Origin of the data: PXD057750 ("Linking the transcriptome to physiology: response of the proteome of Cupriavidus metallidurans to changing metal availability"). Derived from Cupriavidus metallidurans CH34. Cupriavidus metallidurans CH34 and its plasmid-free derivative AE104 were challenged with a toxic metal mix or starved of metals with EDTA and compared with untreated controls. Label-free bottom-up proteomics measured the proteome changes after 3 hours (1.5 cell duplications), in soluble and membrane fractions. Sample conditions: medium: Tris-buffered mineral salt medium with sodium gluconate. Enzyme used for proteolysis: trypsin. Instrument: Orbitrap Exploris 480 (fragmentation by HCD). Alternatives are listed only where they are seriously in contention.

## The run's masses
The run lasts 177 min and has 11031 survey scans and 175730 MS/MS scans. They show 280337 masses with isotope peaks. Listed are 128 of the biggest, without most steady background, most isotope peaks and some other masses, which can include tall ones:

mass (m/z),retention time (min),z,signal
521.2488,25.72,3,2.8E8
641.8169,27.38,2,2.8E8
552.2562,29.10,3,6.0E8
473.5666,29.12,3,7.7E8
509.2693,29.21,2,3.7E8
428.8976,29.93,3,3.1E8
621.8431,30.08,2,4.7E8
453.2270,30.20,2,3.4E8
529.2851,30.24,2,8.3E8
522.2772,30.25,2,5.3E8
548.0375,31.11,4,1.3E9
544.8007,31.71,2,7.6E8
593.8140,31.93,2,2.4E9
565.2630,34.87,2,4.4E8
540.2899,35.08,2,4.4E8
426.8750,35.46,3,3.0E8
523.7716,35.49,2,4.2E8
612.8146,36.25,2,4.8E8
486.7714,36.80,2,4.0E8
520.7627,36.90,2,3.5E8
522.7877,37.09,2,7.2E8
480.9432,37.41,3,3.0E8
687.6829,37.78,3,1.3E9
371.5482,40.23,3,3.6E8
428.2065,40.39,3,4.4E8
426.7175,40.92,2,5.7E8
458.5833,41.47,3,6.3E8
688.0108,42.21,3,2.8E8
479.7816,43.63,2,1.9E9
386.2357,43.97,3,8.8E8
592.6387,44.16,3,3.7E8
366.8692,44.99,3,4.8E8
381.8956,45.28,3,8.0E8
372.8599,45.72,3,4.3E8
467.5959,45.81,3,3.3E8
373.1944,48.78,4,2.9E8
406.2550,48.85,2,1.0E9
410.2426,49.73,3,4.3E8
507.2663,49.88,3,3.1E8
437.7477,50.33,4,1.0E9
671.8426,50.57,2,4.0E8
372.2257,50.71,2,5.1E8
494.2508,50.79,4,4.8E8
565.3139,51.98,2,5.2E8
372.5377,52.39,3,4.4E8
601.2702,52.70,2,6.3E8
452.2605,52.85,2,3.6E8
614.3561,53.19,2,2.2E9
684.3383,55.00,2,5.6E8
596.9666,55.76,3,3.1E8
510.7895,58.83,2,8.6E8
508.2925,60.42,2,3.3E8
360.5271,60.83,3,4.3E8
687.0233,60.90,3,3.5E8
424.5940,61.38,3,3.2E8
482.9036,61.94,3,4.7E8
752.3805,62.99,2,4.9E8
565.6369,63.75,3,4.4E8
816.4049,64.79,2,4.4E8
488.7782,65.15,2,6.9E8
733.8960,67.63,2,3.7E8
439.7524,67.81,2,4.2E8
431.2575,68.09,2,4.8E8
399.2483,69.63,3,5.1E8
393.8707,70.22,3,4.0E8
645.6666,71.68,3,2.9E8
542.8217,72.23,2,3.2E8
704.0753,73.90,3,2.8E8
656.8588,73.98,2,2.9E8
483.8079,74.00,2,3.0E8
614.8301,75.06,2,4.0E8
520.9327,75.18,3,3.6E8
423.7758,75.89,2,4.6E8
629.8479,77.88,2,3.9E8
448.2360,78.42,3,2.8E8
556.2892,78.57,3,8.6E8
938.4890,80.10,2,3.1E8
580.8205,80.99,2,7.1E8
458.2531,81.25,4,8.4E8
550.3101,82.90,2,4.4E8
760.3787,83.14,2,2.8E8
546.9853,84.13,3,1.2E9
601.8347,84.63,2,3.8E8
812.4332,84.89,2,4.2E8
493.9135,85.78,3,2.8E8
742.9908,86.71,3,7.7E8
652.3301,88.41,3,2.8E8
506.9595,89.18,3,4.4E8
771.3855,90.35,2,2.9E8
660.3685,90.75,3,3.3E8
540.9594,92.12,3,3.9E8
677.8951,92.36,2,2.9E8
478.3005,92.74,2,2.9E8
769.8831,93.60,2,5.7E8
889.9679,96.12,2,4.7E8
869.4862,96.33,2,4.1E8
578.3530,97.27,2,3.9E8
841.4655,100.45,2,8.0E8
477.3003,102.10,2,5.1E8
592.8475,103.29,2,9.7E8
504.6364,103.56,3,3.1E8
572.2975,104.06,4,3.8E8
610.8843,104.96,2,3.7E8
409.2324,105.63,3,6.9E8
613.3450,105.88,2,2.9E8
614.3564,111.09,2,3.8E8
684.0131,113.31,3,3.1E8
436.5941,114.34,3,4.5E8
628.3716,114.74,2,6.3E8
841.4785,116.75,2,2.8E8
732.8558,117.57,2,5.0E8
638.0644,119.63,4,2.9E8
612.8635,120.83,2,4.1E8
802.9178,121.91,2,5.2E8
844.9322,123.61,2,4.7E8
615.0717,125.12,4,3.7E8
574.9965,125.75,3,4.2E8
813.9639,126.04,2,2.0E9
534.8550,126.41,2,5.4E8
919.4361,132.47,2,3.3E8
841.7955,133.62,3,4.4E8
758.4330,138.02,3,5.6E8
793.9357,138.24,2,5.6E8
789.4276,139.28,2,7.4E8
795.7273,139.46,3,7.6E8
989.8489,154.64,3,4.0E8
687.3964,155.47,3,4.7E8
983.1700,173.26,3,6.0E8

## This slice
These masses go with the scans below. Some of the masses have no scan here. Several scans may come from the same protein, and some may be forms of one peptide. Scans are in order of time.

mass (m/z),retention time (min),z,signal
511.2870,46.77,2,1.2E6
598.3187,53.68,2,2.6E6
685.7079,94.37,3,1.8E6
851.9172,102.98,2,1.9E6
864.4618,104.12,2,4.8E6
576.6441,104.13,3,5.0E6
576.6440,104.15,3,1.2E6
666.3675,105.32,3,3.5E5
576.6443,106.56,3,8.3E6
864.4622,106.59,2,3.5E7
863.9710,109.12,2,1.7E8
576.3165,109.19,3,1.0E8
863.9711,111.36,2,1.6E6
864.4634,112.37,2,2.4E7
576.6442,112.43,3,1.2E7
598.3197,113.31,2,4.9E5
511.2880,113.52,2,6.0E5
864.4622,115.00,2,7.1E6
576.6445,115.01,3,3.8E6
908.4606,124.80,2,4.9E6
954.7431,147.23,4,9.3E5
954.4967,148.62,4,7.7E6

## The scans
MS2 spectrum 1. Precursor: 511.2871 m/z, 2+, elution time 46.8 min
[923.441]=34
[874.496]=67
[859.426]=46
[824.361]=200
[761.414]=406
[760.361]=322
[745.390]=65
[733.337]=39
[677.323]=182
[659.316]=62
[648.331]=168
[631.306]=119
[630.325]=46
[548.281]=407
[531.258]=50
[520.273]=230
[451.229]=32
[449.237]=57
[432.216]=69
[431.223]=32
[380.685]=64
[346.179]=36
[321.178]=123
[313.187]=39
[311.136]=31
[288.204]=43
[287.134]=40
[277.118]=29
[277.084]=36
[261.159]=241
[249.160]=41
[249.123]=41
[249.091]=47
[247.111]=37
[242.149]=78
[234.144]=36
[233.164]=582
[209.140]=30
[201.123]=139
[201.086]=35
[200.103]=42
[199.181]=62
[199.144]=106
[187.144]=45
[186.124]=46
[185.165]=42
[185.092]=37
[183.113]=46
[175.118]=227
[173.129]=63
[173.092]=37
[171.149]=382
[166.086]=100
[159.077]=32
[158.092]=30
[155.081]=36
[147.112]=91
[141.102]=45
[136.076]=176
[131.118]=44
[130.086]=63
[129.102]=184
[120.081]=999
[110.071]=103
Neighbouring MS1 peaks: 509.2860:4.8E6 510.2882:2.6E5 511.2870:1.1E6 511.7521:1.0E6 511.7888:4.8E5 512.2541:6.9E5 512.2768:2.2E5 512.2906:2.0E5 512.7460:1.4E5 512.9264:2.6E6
Annotation:
120.081,imm F
129.102,y1-H2O
130.086,y1-NH3
147.112,y1
200.103,int. QA
233.164,a2
234.144,y2
242.149,int. LQ
261.159,b2
287.134,int. AQS
313.187,int. LQA
321.178,y3
431.223,y4-H2O
432.216,y4-NH3
449.237,y4
520.273,y5
630.325,y6-H2O
631.306,y6-NH3
648.331,y6
761.414,y7
874.496,y8
Candidate sequences:
1. FLLQAQSSK (confidence 99%)
From: ABC-type transporter, periplasmic component (Rmet_3518, Q1LHI6)

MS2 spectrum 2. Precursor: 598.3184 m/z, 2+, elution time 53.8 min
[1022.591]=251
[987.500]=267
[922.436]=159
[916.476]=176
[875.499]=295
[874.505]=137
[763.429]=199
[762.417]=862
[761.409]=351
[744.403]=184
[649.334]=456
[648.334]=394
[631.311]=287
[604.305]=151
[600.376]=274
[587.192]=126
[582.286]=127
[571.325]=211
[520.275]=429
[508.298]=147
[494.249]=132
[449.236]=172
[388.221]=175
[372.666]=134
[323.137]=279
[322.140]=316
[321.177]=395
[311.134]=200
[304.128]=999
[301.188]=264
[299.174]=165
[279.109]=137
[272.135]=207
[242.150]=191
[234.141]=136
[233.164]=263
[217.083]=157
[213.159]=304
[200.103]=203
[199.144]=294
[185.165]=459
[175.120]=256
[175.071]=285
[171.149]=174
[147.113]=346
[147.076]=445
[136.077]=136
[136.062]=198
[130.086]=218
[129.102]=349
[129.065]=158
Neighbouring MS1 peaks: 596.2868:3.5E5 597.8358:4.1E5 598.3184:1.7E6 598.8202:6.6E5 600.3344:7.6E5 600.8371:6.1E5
Relative to scan 1, this peptide measures about 174.06 Da heavier. The peaks in common include scan 1's y1, y2, y3, y4, y5, y6, y7 and y8.
Annotation:
129.102,y1-H2O
130.086,y1-NH3
147.076,a2
147.113,y1
175.071,b2
234.141,y2
304.128,b3-H2O
321.177,y3
322.140,b3
449.236,y4
520.275,y5
631.311,y6-NH3
648.334,y6
761.409,y7
874.505,y8
Candidate sequences:
1. SSFLLQAQSSK (confidence 99%)
From: ABC-type transporter, periplasmic component (Rmet_3518, Q1LHI6)

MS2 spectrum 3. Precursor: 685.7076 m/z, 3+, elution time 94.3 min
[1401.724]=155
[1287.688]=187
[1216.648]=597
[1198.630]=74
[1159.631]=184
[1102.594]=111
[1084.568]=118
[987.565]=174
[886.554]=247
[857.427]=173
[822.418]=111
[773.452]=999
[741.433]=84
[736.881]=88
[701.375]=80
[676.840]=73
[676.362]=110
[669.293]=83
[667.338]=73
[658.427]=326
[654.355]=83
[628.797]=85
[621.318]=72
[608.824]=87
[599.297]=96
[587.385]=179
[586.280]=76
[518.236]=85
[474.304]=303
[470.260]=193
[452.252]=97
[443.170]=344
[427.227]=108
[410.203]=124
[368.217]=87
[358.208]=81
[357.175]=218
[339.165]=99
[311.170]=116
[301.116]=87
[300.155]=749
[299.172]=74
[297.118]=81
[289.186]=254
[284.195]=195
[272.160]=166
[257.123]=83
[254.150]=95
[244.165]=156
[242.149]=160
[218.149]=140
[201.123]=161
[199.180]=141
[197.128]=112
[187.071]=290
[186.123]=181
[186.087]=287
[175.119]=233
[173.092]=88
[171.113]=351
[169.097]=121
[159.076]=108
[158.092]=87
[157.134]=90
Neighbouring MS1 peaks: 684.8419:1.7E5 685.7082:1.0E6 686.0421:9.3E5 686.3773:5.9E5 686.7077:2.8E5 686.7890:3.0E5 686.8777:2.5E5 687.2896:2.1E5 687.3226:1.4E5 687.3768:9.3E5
Annotation:
158.092,int. AN-CO
159.076,a2
171.113,int. LG
186.087,int. AN
187.071,b2
201.123,y2-NH3
218.149,y2
242.149,int. GLA
257.123,int. ANA
272.160,a3
284.195,int. ILG
289.186,y3
299.172,int. LAN
300.155,b3
301.116,int. AGGD
452.252,b5-H2O
470.260,b5
608.824,y12++
701.375,y14++
736.881,y15++
773.452,y7
1159.631,y11
1198.630,y12-H2O
1216.648,y12
1287.688,y13
1401.724,y14
Candidate sequences:
1. ADILGLANAGGDTINAIK(cm)AAK (confidence 70%)
2. other (confidence 30%)
From: ABC-type transporter, periplasmic component (Rmet_3518, Q1LHI6), if the peptide is right

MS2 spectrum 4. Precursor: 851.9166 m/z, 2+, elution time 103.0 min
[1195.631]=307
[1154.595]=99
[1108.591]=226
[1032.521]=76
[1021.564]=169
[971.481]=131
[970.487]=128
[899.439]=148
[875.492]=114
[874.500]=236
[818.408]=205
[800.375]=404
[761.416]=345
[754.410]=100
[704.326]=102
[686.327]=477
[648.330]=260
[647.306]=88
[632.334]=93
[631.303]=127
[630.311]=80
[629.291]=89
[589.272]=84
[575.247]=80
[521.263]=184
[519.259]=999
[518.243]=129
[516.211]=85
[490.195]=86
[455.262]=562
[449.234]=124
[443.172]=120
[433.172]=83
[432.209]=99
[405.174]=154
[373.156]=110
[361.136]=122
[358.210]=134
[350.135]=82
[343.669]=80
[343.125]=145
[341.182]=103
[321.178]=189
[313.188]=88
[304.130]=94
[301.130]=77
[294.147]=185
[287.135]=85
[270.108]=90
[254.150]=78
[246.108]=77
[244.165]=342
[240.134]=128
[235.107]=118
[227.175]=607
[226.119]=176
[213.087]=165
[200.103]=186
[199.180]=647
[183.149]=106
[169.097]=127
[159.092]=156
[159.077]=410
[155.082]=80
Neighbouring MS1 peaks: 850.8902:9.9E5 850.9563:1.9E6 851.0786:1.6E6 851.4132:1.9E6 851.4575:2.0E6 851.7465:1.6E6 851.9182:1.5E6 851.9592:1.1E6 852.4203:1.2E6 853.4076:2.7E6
Relative to scan 2, this peptide measures about 507.20 Da heavier. The peaks in common include scan 2's y3, y4, y6, y7 and y8.
Annotation:
159.077,b2
246.108,b3
287.135,int. AQS
313.188,int. LQA
321.178,y3
343.125,b4-H2O
350.135,int. SDF
361.136,b4
432.209,y4-NH3
449.234,y4
490.195,b5-H2O
631.303,y6-NH3
648.330,y6
761.416,y7
874.500,y8
1021.564,y9
1108.591,y10
1195.631,y11
Candidate sequences:
1. SASDFSSFLLQAQSSK (confidence 99%)
From: ABC-type transporter, periplasmic component (Rmet_3518, Q1LHI6)

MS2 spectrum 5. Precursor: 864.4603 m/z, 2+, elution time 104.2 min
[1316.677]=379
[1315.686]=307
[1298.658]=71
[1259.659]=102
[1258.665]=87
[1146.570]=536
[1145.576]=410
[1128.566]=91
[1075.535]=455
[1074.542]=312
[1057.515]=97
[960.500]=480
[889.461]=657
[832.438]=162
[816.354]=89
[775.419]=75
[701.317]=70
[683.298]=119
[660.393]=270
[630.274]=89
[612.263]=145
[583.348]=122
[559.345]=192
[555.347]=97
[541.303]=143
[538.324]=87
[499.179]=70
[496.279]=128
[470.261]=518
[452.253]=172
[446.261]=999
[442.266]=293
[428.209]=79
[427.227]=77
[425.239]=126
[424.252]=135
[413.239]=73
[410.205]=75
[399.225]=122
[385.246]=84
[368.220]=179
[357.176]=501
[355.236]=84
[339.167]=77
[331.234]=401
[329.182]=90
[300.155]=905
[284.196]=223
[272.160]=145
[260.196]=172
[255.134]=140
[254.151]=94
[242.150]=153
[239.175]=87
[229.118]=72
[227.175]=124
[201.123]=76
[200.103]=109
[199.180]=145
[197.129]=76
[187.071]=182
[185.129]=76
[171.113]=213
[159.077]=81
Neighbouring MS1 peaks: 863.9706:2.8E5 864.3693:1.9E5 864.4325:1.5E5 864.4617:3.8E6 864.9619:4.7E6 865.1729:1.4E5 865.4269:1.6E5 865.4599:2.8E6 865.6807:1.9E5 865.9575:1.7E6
Annotation:
159.077,a2
171.113,int. LG
185.129,int. LA
187.071,b2
199.180,int. IL-CO
201.123,int. DI-CO
227.175,int. IL
229.118,int. DI
242.150,int. GLA
260.196,y2
272.160,a3
284.196,int. ILG
300.155,b3
331.234,y3
355.236,int. LGLA
385.246,a4
399.225,int. DILG
413.239,b4
442.266,a5
446.261,y4
452.253,b5-H2O
470.261,b5
555.347,a6
559.345,y5
583.348,b6
660.393,y6
775.419,y7
832.438,y8
889.461,y9
960.500,y10
1057.515,y11-NH3
1074.542,y11
1145.576,y12
1146.570,y12 isotope
1258.665,y13
1259.659,y13 isotope
1298.658,y14-NH3
1315.686,y14
Candidate sequences:
1. ADILGLANAGGDTIN(deam)AIK (confidence 99%)
From: ABC-type transporter, periplasmic component (Rmet_3518, Q1LHI6)

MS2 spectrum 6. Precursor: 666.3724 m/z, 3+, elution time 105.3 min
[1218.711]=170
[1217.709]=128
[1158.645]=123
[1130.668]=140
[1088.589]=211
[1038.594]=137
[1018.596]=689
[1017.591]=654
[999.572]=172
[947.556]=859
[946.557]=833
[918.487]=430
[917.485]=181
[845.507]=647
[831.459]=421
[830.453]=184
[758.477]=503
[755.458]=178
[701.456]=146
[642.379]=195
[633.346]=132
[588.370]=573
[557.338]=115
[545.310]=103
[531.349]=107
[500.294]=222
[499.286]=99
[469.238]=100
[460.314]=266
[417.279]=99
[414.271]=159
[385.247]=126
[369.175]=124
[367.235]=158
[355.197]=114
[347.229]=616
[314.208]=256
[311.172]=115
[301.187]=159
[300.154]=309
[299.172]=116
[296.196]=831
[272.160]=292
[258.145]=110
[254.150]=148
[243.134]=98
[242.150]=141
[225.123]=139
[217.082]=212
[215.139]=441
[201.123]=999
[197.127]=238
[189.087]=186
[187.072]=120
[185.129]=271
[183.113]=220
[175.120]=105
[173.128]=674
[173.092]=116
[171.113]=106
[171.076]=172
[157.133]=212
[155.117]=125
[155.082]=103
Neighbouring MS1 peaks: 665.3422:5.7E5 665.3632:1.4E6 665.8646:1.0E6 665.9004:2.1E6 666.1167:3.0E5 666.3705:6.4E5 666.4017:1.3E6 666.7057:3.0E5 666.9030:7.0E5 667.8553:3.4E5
Against scan 5, this peptide measures about 269.19 Da heavier. Recurring here: that scan's b2 and b3. Moved by the same mass: that scan's y9 to 1158.645 (y12 here).
Annotation:
187.072,b2
201.123,y2-NH3
272.160,a3
300.154,b3
417.279,y4
917.485,b20-NH3++
1158.645,y12
Candidate sequences:
1. ADILGLANAGGDTINAIKAAK (confidence 55%)
2. other (confidence 45%)
From: ABC-type transporter, periplasmic component (Rmet_3518, Q1LHI6), if the peptide is right
Another precursor seems to contribute: LSLATSGIGAISLK (2+), giving b3 314.208, y3 347.229, b4 385.247, y4 460.314, y5 531.349, y6 588.370, y7 701.456, y8 758.477, y9 845.507, y10 946.557, y11 1017.591, y13 1217.709

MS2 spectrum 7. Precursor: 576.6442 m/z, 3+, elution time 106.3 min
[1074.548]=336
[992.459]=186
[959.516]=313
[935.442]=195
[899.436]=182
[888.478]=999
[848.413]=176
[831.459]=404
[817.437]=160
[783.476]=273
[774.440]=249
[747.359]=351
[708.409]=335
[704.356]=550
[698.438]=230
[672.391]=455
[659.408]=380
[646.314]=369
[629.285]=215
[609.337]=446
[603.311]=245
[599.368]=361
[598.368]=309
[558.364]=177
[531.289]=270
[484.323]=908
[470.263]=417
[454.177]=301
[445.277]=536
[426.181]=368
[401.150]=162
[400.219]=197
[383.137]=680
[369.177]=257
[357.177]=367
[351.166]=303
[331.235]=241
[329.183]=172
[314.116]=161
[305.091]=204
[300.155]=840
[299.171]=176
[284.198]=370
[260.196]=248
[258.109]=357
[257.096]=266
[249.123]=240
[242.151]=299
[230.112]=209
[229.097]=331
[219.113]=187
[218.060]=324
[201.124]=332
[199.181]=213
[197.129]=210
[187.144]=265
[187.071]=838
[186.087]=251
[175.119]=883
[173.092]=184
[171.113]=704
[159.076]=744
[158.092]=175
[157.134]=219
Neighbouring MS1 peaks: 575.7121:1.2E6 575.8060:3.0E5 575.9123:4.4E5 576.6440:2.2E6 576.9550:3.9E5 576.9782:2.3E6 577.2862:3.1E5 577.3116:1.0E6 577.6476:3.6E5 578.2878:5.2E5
Same neutral mass as scan 5, at another charge, but 2 min later. A modification may sit on another residue here, which would move the fragments between the two sites. Recurring here: that scan's b2, b3, b5, y2, y3 and y11.
Annotation:
159.076,a2
186.087,int. AGG
187.071,b2
242.151,int. GLA
258.109,int. AN(deam)A
260.196,y2
284.198,int. ILG
299.171,int. INA
300.155,b3
329.183,int. TIN
331.235,y3
357.177,int. GLAN(deam)
400.219,int. TINA
445.277,y4
470.263,b5
558.364,y5
659.408,y6
774.440,y7
831.459,y8
888.478,y9
959.516,y10
1074.548,y11
Candidate sequences:
1. ADILGLAN(deam)AGGDTINAIK (confidence 90%)
From: ABC-type transporter, periplasmic component (Rmet_3518, Q1LHI6)

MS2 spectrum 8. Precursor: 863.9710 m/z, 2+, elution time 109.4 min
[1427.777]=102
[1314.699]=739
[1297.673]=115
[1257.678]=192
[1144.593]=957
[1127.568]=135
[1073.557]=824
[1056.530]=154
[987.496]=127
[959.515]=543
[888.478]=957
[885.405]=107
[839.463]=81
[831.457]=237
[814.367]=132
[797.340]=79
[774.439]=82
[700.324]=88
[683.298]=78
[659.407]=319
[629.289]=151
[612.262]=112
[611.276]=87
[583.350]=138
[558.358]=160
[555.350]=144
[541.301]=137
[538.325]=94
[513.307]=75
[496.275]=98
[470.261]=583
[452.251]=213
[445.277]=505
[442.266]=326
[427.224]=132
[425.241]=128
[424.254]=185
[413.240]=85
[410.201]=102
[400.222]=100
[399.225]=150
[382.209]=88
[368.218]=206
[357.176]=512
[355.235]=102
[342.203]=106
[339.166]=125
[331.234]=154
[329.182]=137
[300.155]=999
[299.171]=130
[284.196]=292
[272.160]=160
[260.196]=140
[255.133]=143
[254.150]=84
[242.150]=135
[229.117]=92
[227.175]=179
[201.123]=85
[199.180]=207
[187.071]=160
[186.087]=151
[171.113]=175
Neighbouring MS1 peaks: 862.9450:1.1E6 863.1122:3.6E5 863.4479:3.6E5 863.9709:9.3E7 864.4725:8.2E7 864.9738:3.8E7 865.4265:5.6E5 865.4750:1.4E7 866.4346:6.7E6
Compared with scan 5, this peptide measures about 0.98 Da lighter. Shared peaks include scan 5's b2, b3, b4, b5, b6, y2 and y3. Shifted by that mass: scan 5's y4 to 445.277, y5 to 558.358, y6 to 659.407, y7 to 774.439, y8 to 831.457.
Annotation:
171.113,int. LG
186.087,int. AN
187.071,b2
199.180,int. IL-CO
201.123,int. DI-CO
227.175,int. IL
229.117,int. DI
242.150,int. GLA
260.196,y2
272.160,a3
284.196,int. ILG
299.171,int. LAN
300.155,b3
329.182,int. TIN
331.234,y3
342.203,int. DIL
355.235,int. LGLA
399.225,int. DILG
413.240,b4
442.266,a5
445.277,y4
452.251,b5-H2O
470.261,b5
555.350,a6
558.358,y5
583.350,b6
659.407,y6
774.439,y7
831.457,y8
839.463,b9
888.478,y9
959.515,y10
1056.530,y11-NH3
1073.557,y11
1127.568,y12-NH3
1144.593,y12
1257.678,y13
1297.673,y14-NH3
1314.699,y14
1427.777,y15
Candidate sequences:
1. ADILGLANAGGDTINAIK (confidence 99%)
From: ABC-type transporter, periplasmic component (Rmet_3518, Q1LHI6)

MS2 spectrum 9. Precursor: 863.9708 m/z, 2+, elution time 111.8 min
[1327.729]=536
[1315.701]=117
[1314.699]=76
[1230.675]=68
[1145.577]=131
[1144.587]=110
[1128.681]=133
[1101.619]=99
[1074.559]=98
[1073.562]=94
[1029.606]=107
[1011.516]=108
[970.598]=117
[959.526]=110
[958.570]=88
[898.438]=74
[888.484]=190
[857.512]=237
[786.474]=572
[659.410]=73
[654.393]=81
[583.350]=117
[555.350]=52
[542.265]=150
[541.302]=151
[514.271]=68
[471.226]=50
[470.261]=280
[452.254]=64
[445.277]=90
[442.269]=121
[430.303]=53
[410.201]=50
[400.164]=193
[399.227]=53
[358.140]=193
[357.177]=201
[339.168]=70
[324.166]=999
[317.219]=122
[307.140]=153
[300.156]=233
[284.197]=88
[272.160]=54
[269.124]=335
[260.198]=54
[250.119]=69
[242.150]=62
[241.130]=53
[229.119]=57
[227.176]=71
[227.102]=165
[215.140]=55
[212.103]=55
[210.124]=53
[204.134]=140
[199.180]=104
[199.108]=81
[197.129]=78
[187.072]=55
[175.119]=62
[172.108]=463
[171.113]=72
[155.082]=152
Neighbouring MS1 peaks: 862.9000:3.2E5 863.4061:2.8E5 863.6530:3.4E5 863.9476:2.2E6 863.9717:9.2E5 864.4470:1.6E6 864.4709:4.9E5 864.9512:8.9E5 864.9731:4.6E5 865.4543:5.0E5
Same precursor as scan 8, but 2 min later. Recurring here: scan 8's y2, y4, y6, y9, y10, y11, y12 and y14.
Annotation:
187.072,b2
260.198,y2
272.160,a3
300.156,b3
442.269,a5
445.277,y4
452.254,b5-H2O
470.261,b5
555.350,a6
583.350,b6
654.393,b7
659.410,y6
888.484,y9
959.526,y10
1073.562,y11
1074.559,y11 isotope
1144.587,y12
1314.699,y14
1315.701,y14 isotope
Candidate sequences:
1. ADILGLANAGGDTINAIK (confidence 99%)
From: ABC-type transporter, periplasmic component (Rmet_3518, Q1LHI6)
Another precursor seems to contribute: GGPGMPEMLAPTSAIIGK (2+), giving y2 204.134, b3 212.103, b4 269.124, y3 317.219, b5 400.164, y4 430.303, y8 786.474, y9 857.512, y10 970.598, y12 1230.675, y13 1327.729

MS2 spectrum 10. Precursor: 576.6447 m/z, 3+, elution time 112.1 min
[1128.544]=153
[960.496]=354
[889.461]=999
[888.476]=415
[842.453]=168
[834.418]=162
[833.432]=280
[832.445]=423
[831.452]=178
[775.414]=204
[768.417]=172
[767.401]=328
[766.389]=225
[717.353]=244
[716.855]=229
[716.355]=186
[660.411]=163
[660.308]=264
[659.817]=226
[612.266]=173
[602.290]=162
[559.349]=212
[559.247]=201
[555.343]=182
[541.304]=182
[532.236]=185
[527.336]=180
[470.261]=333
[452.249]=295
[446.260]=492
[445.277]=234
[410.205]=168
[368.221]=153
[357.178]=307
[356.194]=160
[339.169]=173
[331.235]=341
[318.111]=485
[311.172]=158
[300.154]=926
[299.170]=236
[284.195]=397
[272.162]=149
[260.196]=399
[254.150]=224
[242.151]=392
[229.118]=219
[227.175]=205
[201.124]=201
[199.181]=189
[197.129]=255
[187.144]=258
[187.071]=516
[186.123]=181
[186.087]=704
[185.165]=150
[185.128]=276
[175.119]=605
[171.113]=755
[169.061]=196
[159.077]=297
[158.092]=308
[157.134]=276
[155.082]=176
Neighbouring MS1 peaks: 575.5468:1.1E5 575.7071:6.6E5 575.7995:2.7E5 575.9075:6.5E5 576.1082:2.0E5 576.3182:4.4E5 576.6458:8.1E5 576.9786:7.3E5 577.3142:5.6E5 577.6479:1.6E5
Same precursor as scan 7, but 6 min later. A modification may sit on another residue here, which would move the fragments between the two sites. Shared peaks include scan 7's b2, b3, b5, y2 and y3.
Annotation:
159.077,a2
169.061,b2-H2O
186.087,int. AGG
187.071,b2
242.151,int. GLA
260.196,y2
272.162,a3
284.195,int. ILG
299.170,int. LAN
300.154,b3
331.235,y3
356.194,int. GLAN
446.260,y4
452.249,b5-H2O
470.261,b5
559.349,y5
768.417,b8
775.414,y7
832.445,y8
889.461,y9
960.496,y10
1128.544,y12-NH3
Candidate sequences:
1. ADILGLANAGGDTIN(deam)AIK (confidence 98%)
From: ABC-type transporter, periplasmic component (Rmet_3518, Q1LHI6)

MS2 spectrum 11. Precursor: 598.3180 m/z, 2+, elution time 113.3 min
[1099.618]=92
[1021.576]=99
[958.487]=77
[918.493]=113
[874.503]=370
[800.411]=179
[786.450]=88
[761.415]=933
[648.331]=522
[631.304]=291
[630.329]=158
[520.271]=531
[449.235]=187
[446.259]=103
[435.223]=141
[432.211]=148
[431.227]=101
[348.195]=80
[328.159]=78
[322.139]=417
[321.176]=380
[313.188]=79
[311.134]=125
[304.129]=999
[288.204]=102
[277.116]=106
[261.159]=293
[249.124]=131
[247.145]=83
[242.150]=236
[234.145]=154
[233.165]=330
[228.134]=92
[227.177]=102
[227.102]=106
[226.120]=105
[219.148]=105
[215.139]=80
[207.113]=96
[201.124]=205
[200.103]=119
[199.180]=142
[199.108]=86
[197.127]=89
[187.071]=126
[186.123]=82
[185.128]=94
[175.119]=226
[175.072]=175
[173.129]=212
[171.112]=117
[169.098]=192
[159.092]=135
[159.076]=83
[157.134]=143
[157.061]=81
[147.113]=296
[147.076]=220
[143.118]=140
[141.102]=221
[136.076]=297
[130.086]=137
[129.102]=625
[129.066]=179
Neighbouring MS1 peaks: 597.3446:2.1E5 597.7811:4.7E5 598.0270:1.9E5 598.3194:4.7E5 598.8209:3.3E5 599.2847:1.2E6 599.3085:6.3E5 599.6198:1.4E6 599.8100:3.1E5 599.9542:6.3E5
The same precursor as scan 2, but 59 min later. Shared peaks include that scan's y1, y2, y3, y4, y5, y6, y7 and y8.
Annotation:
129.102,y1-H2O
130.086,y1-NH3
147.076,a2
147.113,y1
157.061,b2-H2O
175.072,b2
199.180,int. LL-CO
200.103,int. QA
227.177,int. LL
233.165,int. FL-CO
234.145,y2
242.150,int. LQ
261.159,int. FL
304.129,b3-H2O
313.188,int. LQA
321.176,y3
322.139,b3
328.159,int. QAQ
431.227,y4-H2O
432.211,y4-NH3
435.223,b4
449.235,y4
520.271,y5
631.304,y6-NH3
648.331,y6
761.415,y7
874.503,y8
1021.576,y9
Candidate sequences:
1. SSFLLQAQSSK (confidence 99%)
From: ABC-type transporter, periplasmic component (Rmet_3518, Q1LHI6)

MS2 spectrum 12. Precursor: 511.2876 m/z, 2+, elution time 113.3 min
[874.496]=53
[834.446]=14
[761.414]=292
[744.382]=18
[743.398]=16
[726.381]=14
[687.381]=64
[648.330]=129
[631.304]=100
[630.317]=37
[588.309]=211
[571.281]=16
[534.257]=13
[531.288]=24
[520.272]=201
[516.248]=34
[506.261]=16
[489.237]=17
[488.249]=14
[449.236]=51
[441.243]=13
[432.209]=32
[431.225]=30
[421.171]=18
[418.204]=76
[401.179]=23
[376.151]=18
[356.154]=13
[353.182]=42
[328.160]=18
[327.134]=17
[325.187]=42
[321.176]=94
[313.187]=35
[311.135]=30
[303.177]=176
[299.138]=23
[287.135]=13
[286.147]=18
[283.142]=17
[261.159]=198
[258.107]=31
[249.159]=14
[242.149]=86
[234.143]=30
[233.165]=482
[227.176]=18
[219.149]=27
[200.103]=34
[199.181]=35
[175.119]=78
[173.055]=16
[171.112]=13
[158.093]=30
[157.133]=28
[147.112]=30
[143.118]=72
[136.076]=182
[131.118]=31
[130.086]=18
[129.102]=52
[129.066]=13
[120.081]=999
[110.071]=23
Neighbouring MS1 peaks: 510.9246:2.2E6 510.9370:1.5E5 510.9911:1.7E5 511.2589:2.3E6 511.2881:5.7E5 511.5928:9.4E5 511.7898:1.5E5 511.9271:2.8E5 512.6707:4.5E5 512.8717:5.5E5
Same precursor as scan 1, but 66 min later. The peaks in common include scan 1's y1, y2, y3, y4, y5, y6, y7 and y8.
Annotation:
120.081,imm F
129.102,y1-H2O
130.086,y1-NH3
147.112,y1
199.181,int. LL-CO
200.103,int. QA
227.176,int. LL
233.165,a2
234.143,y2
242.149,int. LQ
261.159,b2
287.135,int. AQS
313.187,int. LQA
321.176,y3
328.160,int. QAQ
431.225,y4-H2O
432.209,y4-NH3
441.243,int. LQAQ
449.236,y4
520.272,y5
630.317,y6-H2O
631.304,y6-NH3
648.330,y6
743.398,y7-H2O
744.382,y7-NH3
761.414,y7
874.496,y8
Candidate sequences:
1. FLLQAQSSK (confidence 99%)
From: ABC-type transporter, periplasmic component (Rmet_3518, Q1LHI6)

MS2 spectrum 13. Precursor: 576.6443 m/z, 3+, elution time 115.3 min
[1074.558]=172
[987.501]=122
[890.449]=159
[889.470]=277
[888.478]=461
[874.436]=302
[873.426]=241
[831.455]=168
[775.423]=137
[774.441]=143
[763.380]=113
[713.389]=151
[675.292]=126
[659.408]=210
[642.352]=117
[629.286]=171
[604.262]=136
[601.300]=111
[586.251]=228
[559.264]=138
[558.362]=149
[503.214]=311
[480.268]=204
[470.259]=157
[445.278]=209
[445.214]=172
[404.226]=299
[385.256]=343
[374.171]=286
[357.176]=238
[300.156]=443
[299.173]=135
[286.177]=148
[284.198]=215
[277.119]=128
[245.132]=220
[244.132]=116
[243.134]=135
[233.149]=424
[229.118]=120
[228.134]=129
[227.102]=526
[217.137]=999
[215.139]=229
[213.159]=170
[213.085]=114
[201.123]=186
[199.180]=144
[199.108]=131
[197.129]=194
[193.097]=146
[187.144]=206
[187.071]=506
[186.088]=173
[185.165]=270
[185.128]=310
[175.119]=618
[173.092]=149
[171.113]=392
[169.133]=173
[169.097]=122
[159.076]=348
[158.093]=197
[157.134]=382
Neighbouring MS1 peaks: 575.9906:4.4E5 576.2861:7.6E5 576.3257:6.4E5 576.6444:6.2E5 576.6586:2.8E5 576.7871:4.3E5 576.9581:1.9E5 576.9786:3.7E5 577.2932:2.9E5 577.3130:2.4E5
The same precursor as scan 7, but 9 min later. The peaks in common include that scan's b5, y4, y5, y6, y7, y8, y9 and y11.
Annotation:
159.076,a2
186.088,int. AGG
187.071,b2
284.198,int. ILG
299.173,int. INA
300.156,b3
357.176,int. GLAN(deam)
445.278,y4
470.259,b5
480.268,y10++
558.362,y5
659.408,y6
774.441,y7
831.455,y8
888.478,y9
1074.558,y11
Candidate sequences:
1. ADILGLAN(deam)AGGDTINAIK (confidence 90%)
From: ABC-type transporter, periplasmic component (Rmet_3518, Q1LHI6)

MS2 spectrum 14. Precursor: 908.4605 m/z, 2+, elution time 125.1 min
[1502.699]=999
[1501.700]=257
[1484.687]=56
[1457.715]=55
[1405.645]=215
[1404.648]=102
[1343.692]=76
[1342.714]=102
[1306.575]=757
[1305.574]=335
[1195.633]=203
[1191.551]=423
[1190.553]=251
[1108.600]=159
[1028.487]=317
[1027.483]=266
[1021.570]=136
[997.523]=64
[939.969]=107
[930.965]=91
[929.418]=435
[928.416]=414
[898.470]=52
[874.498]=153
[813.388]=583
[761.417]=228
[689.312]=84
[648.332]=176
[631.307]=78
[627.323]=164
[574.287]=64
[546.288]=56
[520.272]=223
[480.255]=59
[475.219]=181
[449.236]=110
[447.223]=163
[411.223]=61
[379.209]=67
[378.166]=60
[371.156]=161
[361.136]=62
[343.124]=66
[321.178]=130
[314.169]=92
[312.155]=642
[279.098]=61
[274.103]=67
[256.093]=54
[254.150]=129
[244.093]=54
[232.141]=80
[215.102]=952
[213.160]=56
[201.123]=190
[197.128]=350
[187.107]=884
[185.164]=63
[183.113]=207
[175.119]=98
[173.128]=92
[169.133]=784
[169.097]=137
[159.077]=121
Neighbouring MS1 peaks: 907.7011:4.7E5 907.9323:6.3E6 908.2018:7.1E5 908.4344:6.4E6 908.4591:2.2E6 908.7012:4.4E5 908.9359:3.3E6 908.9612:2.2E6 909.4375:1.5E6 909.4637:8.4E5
Against scan 4, the neutral mass is about 113.09 Da heavier. Shared peaks include that scan's y3, y4, y6, y7, y8, y9, y10 and y11.
Annotation:
173.128,a2
183.113,b2-H2O
201.123,b2
254.150,b3-H2O
321.178,y3
449.236,y4
520.272,y5
546.288,y10-NH3++
631.307,y6-NH3
648.332,y6
761.417,y7
874.498,y8
1021.570,y9
1108.600,y10
1195.633,y11
Candidate sequences:
1. LSASDFSSFLLQAQSSK (confidence 99%)
From: ABC-type transporter, periplasmic component (Rmet_3518, Q1LHI6)

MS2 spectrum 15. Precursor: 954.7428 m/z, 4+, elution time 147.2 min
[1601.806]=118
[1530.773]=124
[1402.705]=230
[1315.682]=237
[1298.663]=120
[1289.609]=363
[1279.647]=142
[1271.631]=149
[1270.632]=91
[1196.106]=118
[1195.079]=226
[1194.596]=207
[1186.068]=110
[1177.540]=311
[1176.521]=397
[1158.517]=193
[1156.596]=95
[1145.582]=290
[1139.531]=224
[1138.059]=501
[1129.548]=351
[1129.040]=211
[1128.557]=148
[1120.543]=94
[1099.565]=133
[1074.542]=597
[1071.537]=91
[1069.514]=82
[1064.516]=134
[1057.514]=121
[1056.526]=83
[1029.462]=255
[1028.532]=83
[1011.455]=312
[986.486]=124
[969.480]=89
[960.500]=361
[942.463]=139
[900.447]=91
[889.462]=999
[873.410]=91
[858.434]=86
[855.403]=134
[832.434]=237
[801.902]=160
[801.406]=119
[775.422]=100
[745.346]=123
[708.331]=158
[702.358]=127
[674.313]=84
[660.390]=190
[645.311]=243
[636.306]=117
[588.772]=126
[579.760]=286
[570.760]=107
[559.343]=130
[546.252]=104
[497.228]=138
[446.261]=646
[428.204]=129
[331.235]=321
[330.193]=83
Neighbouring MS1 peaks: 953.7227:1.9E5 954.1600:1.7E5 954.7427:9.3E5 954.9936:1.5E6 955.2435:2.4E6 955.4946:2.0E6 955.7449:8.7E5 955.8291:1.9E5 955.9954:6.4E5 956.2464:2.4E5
Annotation: no assignments
Candidate sequences: no confident match

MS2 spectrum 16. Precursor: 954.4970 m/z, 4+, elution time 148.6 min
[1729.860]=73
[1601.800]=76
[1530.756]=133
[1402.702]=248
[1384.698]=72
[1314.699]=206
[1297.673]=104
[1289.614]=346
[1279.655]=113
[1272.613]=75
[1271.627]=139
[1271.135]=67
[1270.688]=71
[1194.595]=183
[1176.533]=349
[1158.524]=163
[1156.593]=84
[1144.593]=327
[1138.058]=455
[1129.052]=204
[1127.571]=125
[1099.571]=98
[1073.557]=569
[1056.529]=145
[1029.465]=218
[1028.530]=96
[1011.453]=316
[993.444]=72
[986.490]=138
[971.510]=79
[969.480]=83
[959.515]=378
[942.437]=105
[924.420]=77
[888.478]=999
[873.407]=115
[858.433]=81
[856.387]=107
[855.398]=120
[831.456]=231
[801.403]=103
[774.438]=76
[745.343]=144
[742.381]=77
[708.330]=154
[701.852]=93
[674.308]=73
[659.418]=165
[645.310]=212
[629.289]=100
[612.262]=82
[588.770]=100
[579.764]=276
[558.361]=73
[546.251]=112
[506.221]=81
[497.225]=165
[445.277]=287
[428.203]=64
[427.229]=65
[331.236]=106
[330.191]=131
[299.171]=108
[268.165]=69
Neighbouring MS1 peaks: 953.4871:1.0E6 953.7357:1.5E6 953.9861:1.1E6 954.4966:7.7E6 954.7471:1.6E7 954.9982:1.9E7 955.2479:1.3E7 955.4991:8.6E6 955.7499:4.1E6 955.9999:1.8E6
Compared with scan 8, this peptide measures about 2088.03 Da heavier. Shared peaks include that scan's y5, y7, y8, y9, y10, y11, y12 and y14.
Annotation:
299.171,int. LAN
330.191,b3-H2O
331.236,y3
428.203,b8++
445.277,y4
558.361,y5
579.764,b11-H2O++
588.770,b11++
645.310,b12++
701.852,b13++
708.330,b7
774.438,y7
801.403,b15++
831.456,y8
855.398,b8
888.478,y9
924.420,b9-H2O
942.437,b9
959.515,y10
1011.453,b10-H2O
1029.465,b10
1056.529,y11-NH3
1073.557,y11
1127.571,y33+++
1129.052,b21-H2O++
1138.058,b21++
1144.593,y12
1156.593,y34+++
1158.524,b11-H2O
1176.533,b11
1194.595,b22++
1271.135,b24-NH3++
1271.627,b24-NH3++ isotope
1279.655,b24++
1289.614,b12
1297.673,y14-NH3
1314.699,y14
1384.698,b13-H2O
1402.702,b13
1530.756,b14
1601.800,b15
1729.860,b16
Candidate sequences:
1. HPLSASDFSSFLLQAQSSK(cam)ADILGLANAGGDTINAIK (confidence 65%)
2. other (confidence 35%)
From: ABC-type transporter, periplasmic component (Rmet_3518, Q1LHI6), if the peptide is right

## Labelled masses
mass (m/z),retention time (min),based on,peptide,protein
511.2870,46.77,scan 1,FLLQAQSSK,"ABC-type transporter, periplasmic component (Q1LHI6)"
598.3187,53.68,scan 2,SSFLLQAQSSK,"ABC-type transporter, periplasmic component (Q1LHI6)"
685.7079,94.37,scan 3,ADILGLANAGGDTINAIK(cm)AAK (uncertain),"ABC-type transporter, periplasmic component (Q1LHI6), if the peptide is right"
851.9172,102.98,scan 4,SASDFSSFLLQAQSSK,"ABC-type transporter, periplasmic component (Q1LHI6)"
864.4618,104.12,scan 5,ADILGLANAGGDTIN(deam)AIK,"ABC-type transporter, periplasmic component (Q1LHI6)"
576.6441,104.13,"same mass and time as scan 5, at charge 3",ADILGLANAGGDTIN(deam)AIK,"ABC-type transporter, periplasmic component (Q1LHI6)"
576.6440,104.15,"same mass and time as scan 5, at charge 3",ADILGLANAGGDTIN(deam)AIK,"ABC-type transporter, periplasmic component (Q1LHI6)"
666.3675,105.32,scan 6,ADILGLANAGGDTINAIKAAK (uncertain),"ABC-type transporter, periplasmic component (Q1LHI6), if the peptide is right"
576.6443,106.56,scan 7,ADILGLAN(deam)AGGDTINAIK,"ABC-type transporter, periplasmic component (Q1LHI6)"
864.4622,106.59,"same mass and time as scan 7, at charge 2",ADILGLAN(deam)AGGDTINAIK,"ABC-type transporter, periplasmic component (Q1LHI6)"
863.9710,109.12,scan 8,ADILGLANAGGDTINAIK,"ABC-type transporter, periplasmic component (Q1LHI6)"
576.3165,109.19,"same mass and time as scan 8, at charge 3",ADILGLANAGGDTINAIK,"ABC-type transporter, periplasmic component (Q1LHI6)"
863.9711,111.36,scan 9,ADILGLANAGGDTINAIK,"ABC-type transporter, periplasmic component (Q1LHI6)"
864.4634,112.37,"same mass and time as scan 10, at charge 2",ADILGLANAGGDTIN(deam)AIK,"ABC-type transporter, periplasmic component (Q1LHI6)"
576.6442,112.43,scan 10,ADILGLANAGGDTIN(deam)AIK,"ABC-type transporter, periplasmic component (Q1LHI6)"
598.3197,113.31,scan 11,SSFLLQAQSSK,"ABC-type transporter, periplasmic component (Q1LHI6)"
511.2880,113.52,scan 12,FLLQAQSSK,"ABC-type transporter, periplasmic component (Q1LHI6)"
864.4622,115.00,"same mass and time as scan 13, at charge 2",ADILGLAN(deam)AGGDTINAIK,"ABC-type transporter, periplasmic component (Q1LHI6)"
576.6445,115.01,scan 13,ADILGLAN(deam)AGGDTINAIK,"ABC-type transporter, periplasmic component (Q1LHI6)"
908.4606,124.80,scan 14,LSASDFSSFLLQAQSSK,"ABC-type transporter, periplasmic component (Q1LHI6)"
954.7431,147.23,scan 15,not assigned,-
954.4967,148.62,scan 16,HPLSASDFSSFLLQAQSSK(cam)ADILGLANAGGDTINAIK (uncertain),"ABC-type transporter, periplasmic component (Q1LHI6), if the peptide is right"

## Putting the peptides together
- Scans 1, 2, 4, 5, 7, 8, 9, 10, 11, 12, 13 and 14: 5 peptides of ABC-type transporter, periplasmic component (Rmet_3518, Q1LHI6). These scans cover residues 205-239 of its 402 residues. Scans 3, 6 and 16 may belong here too.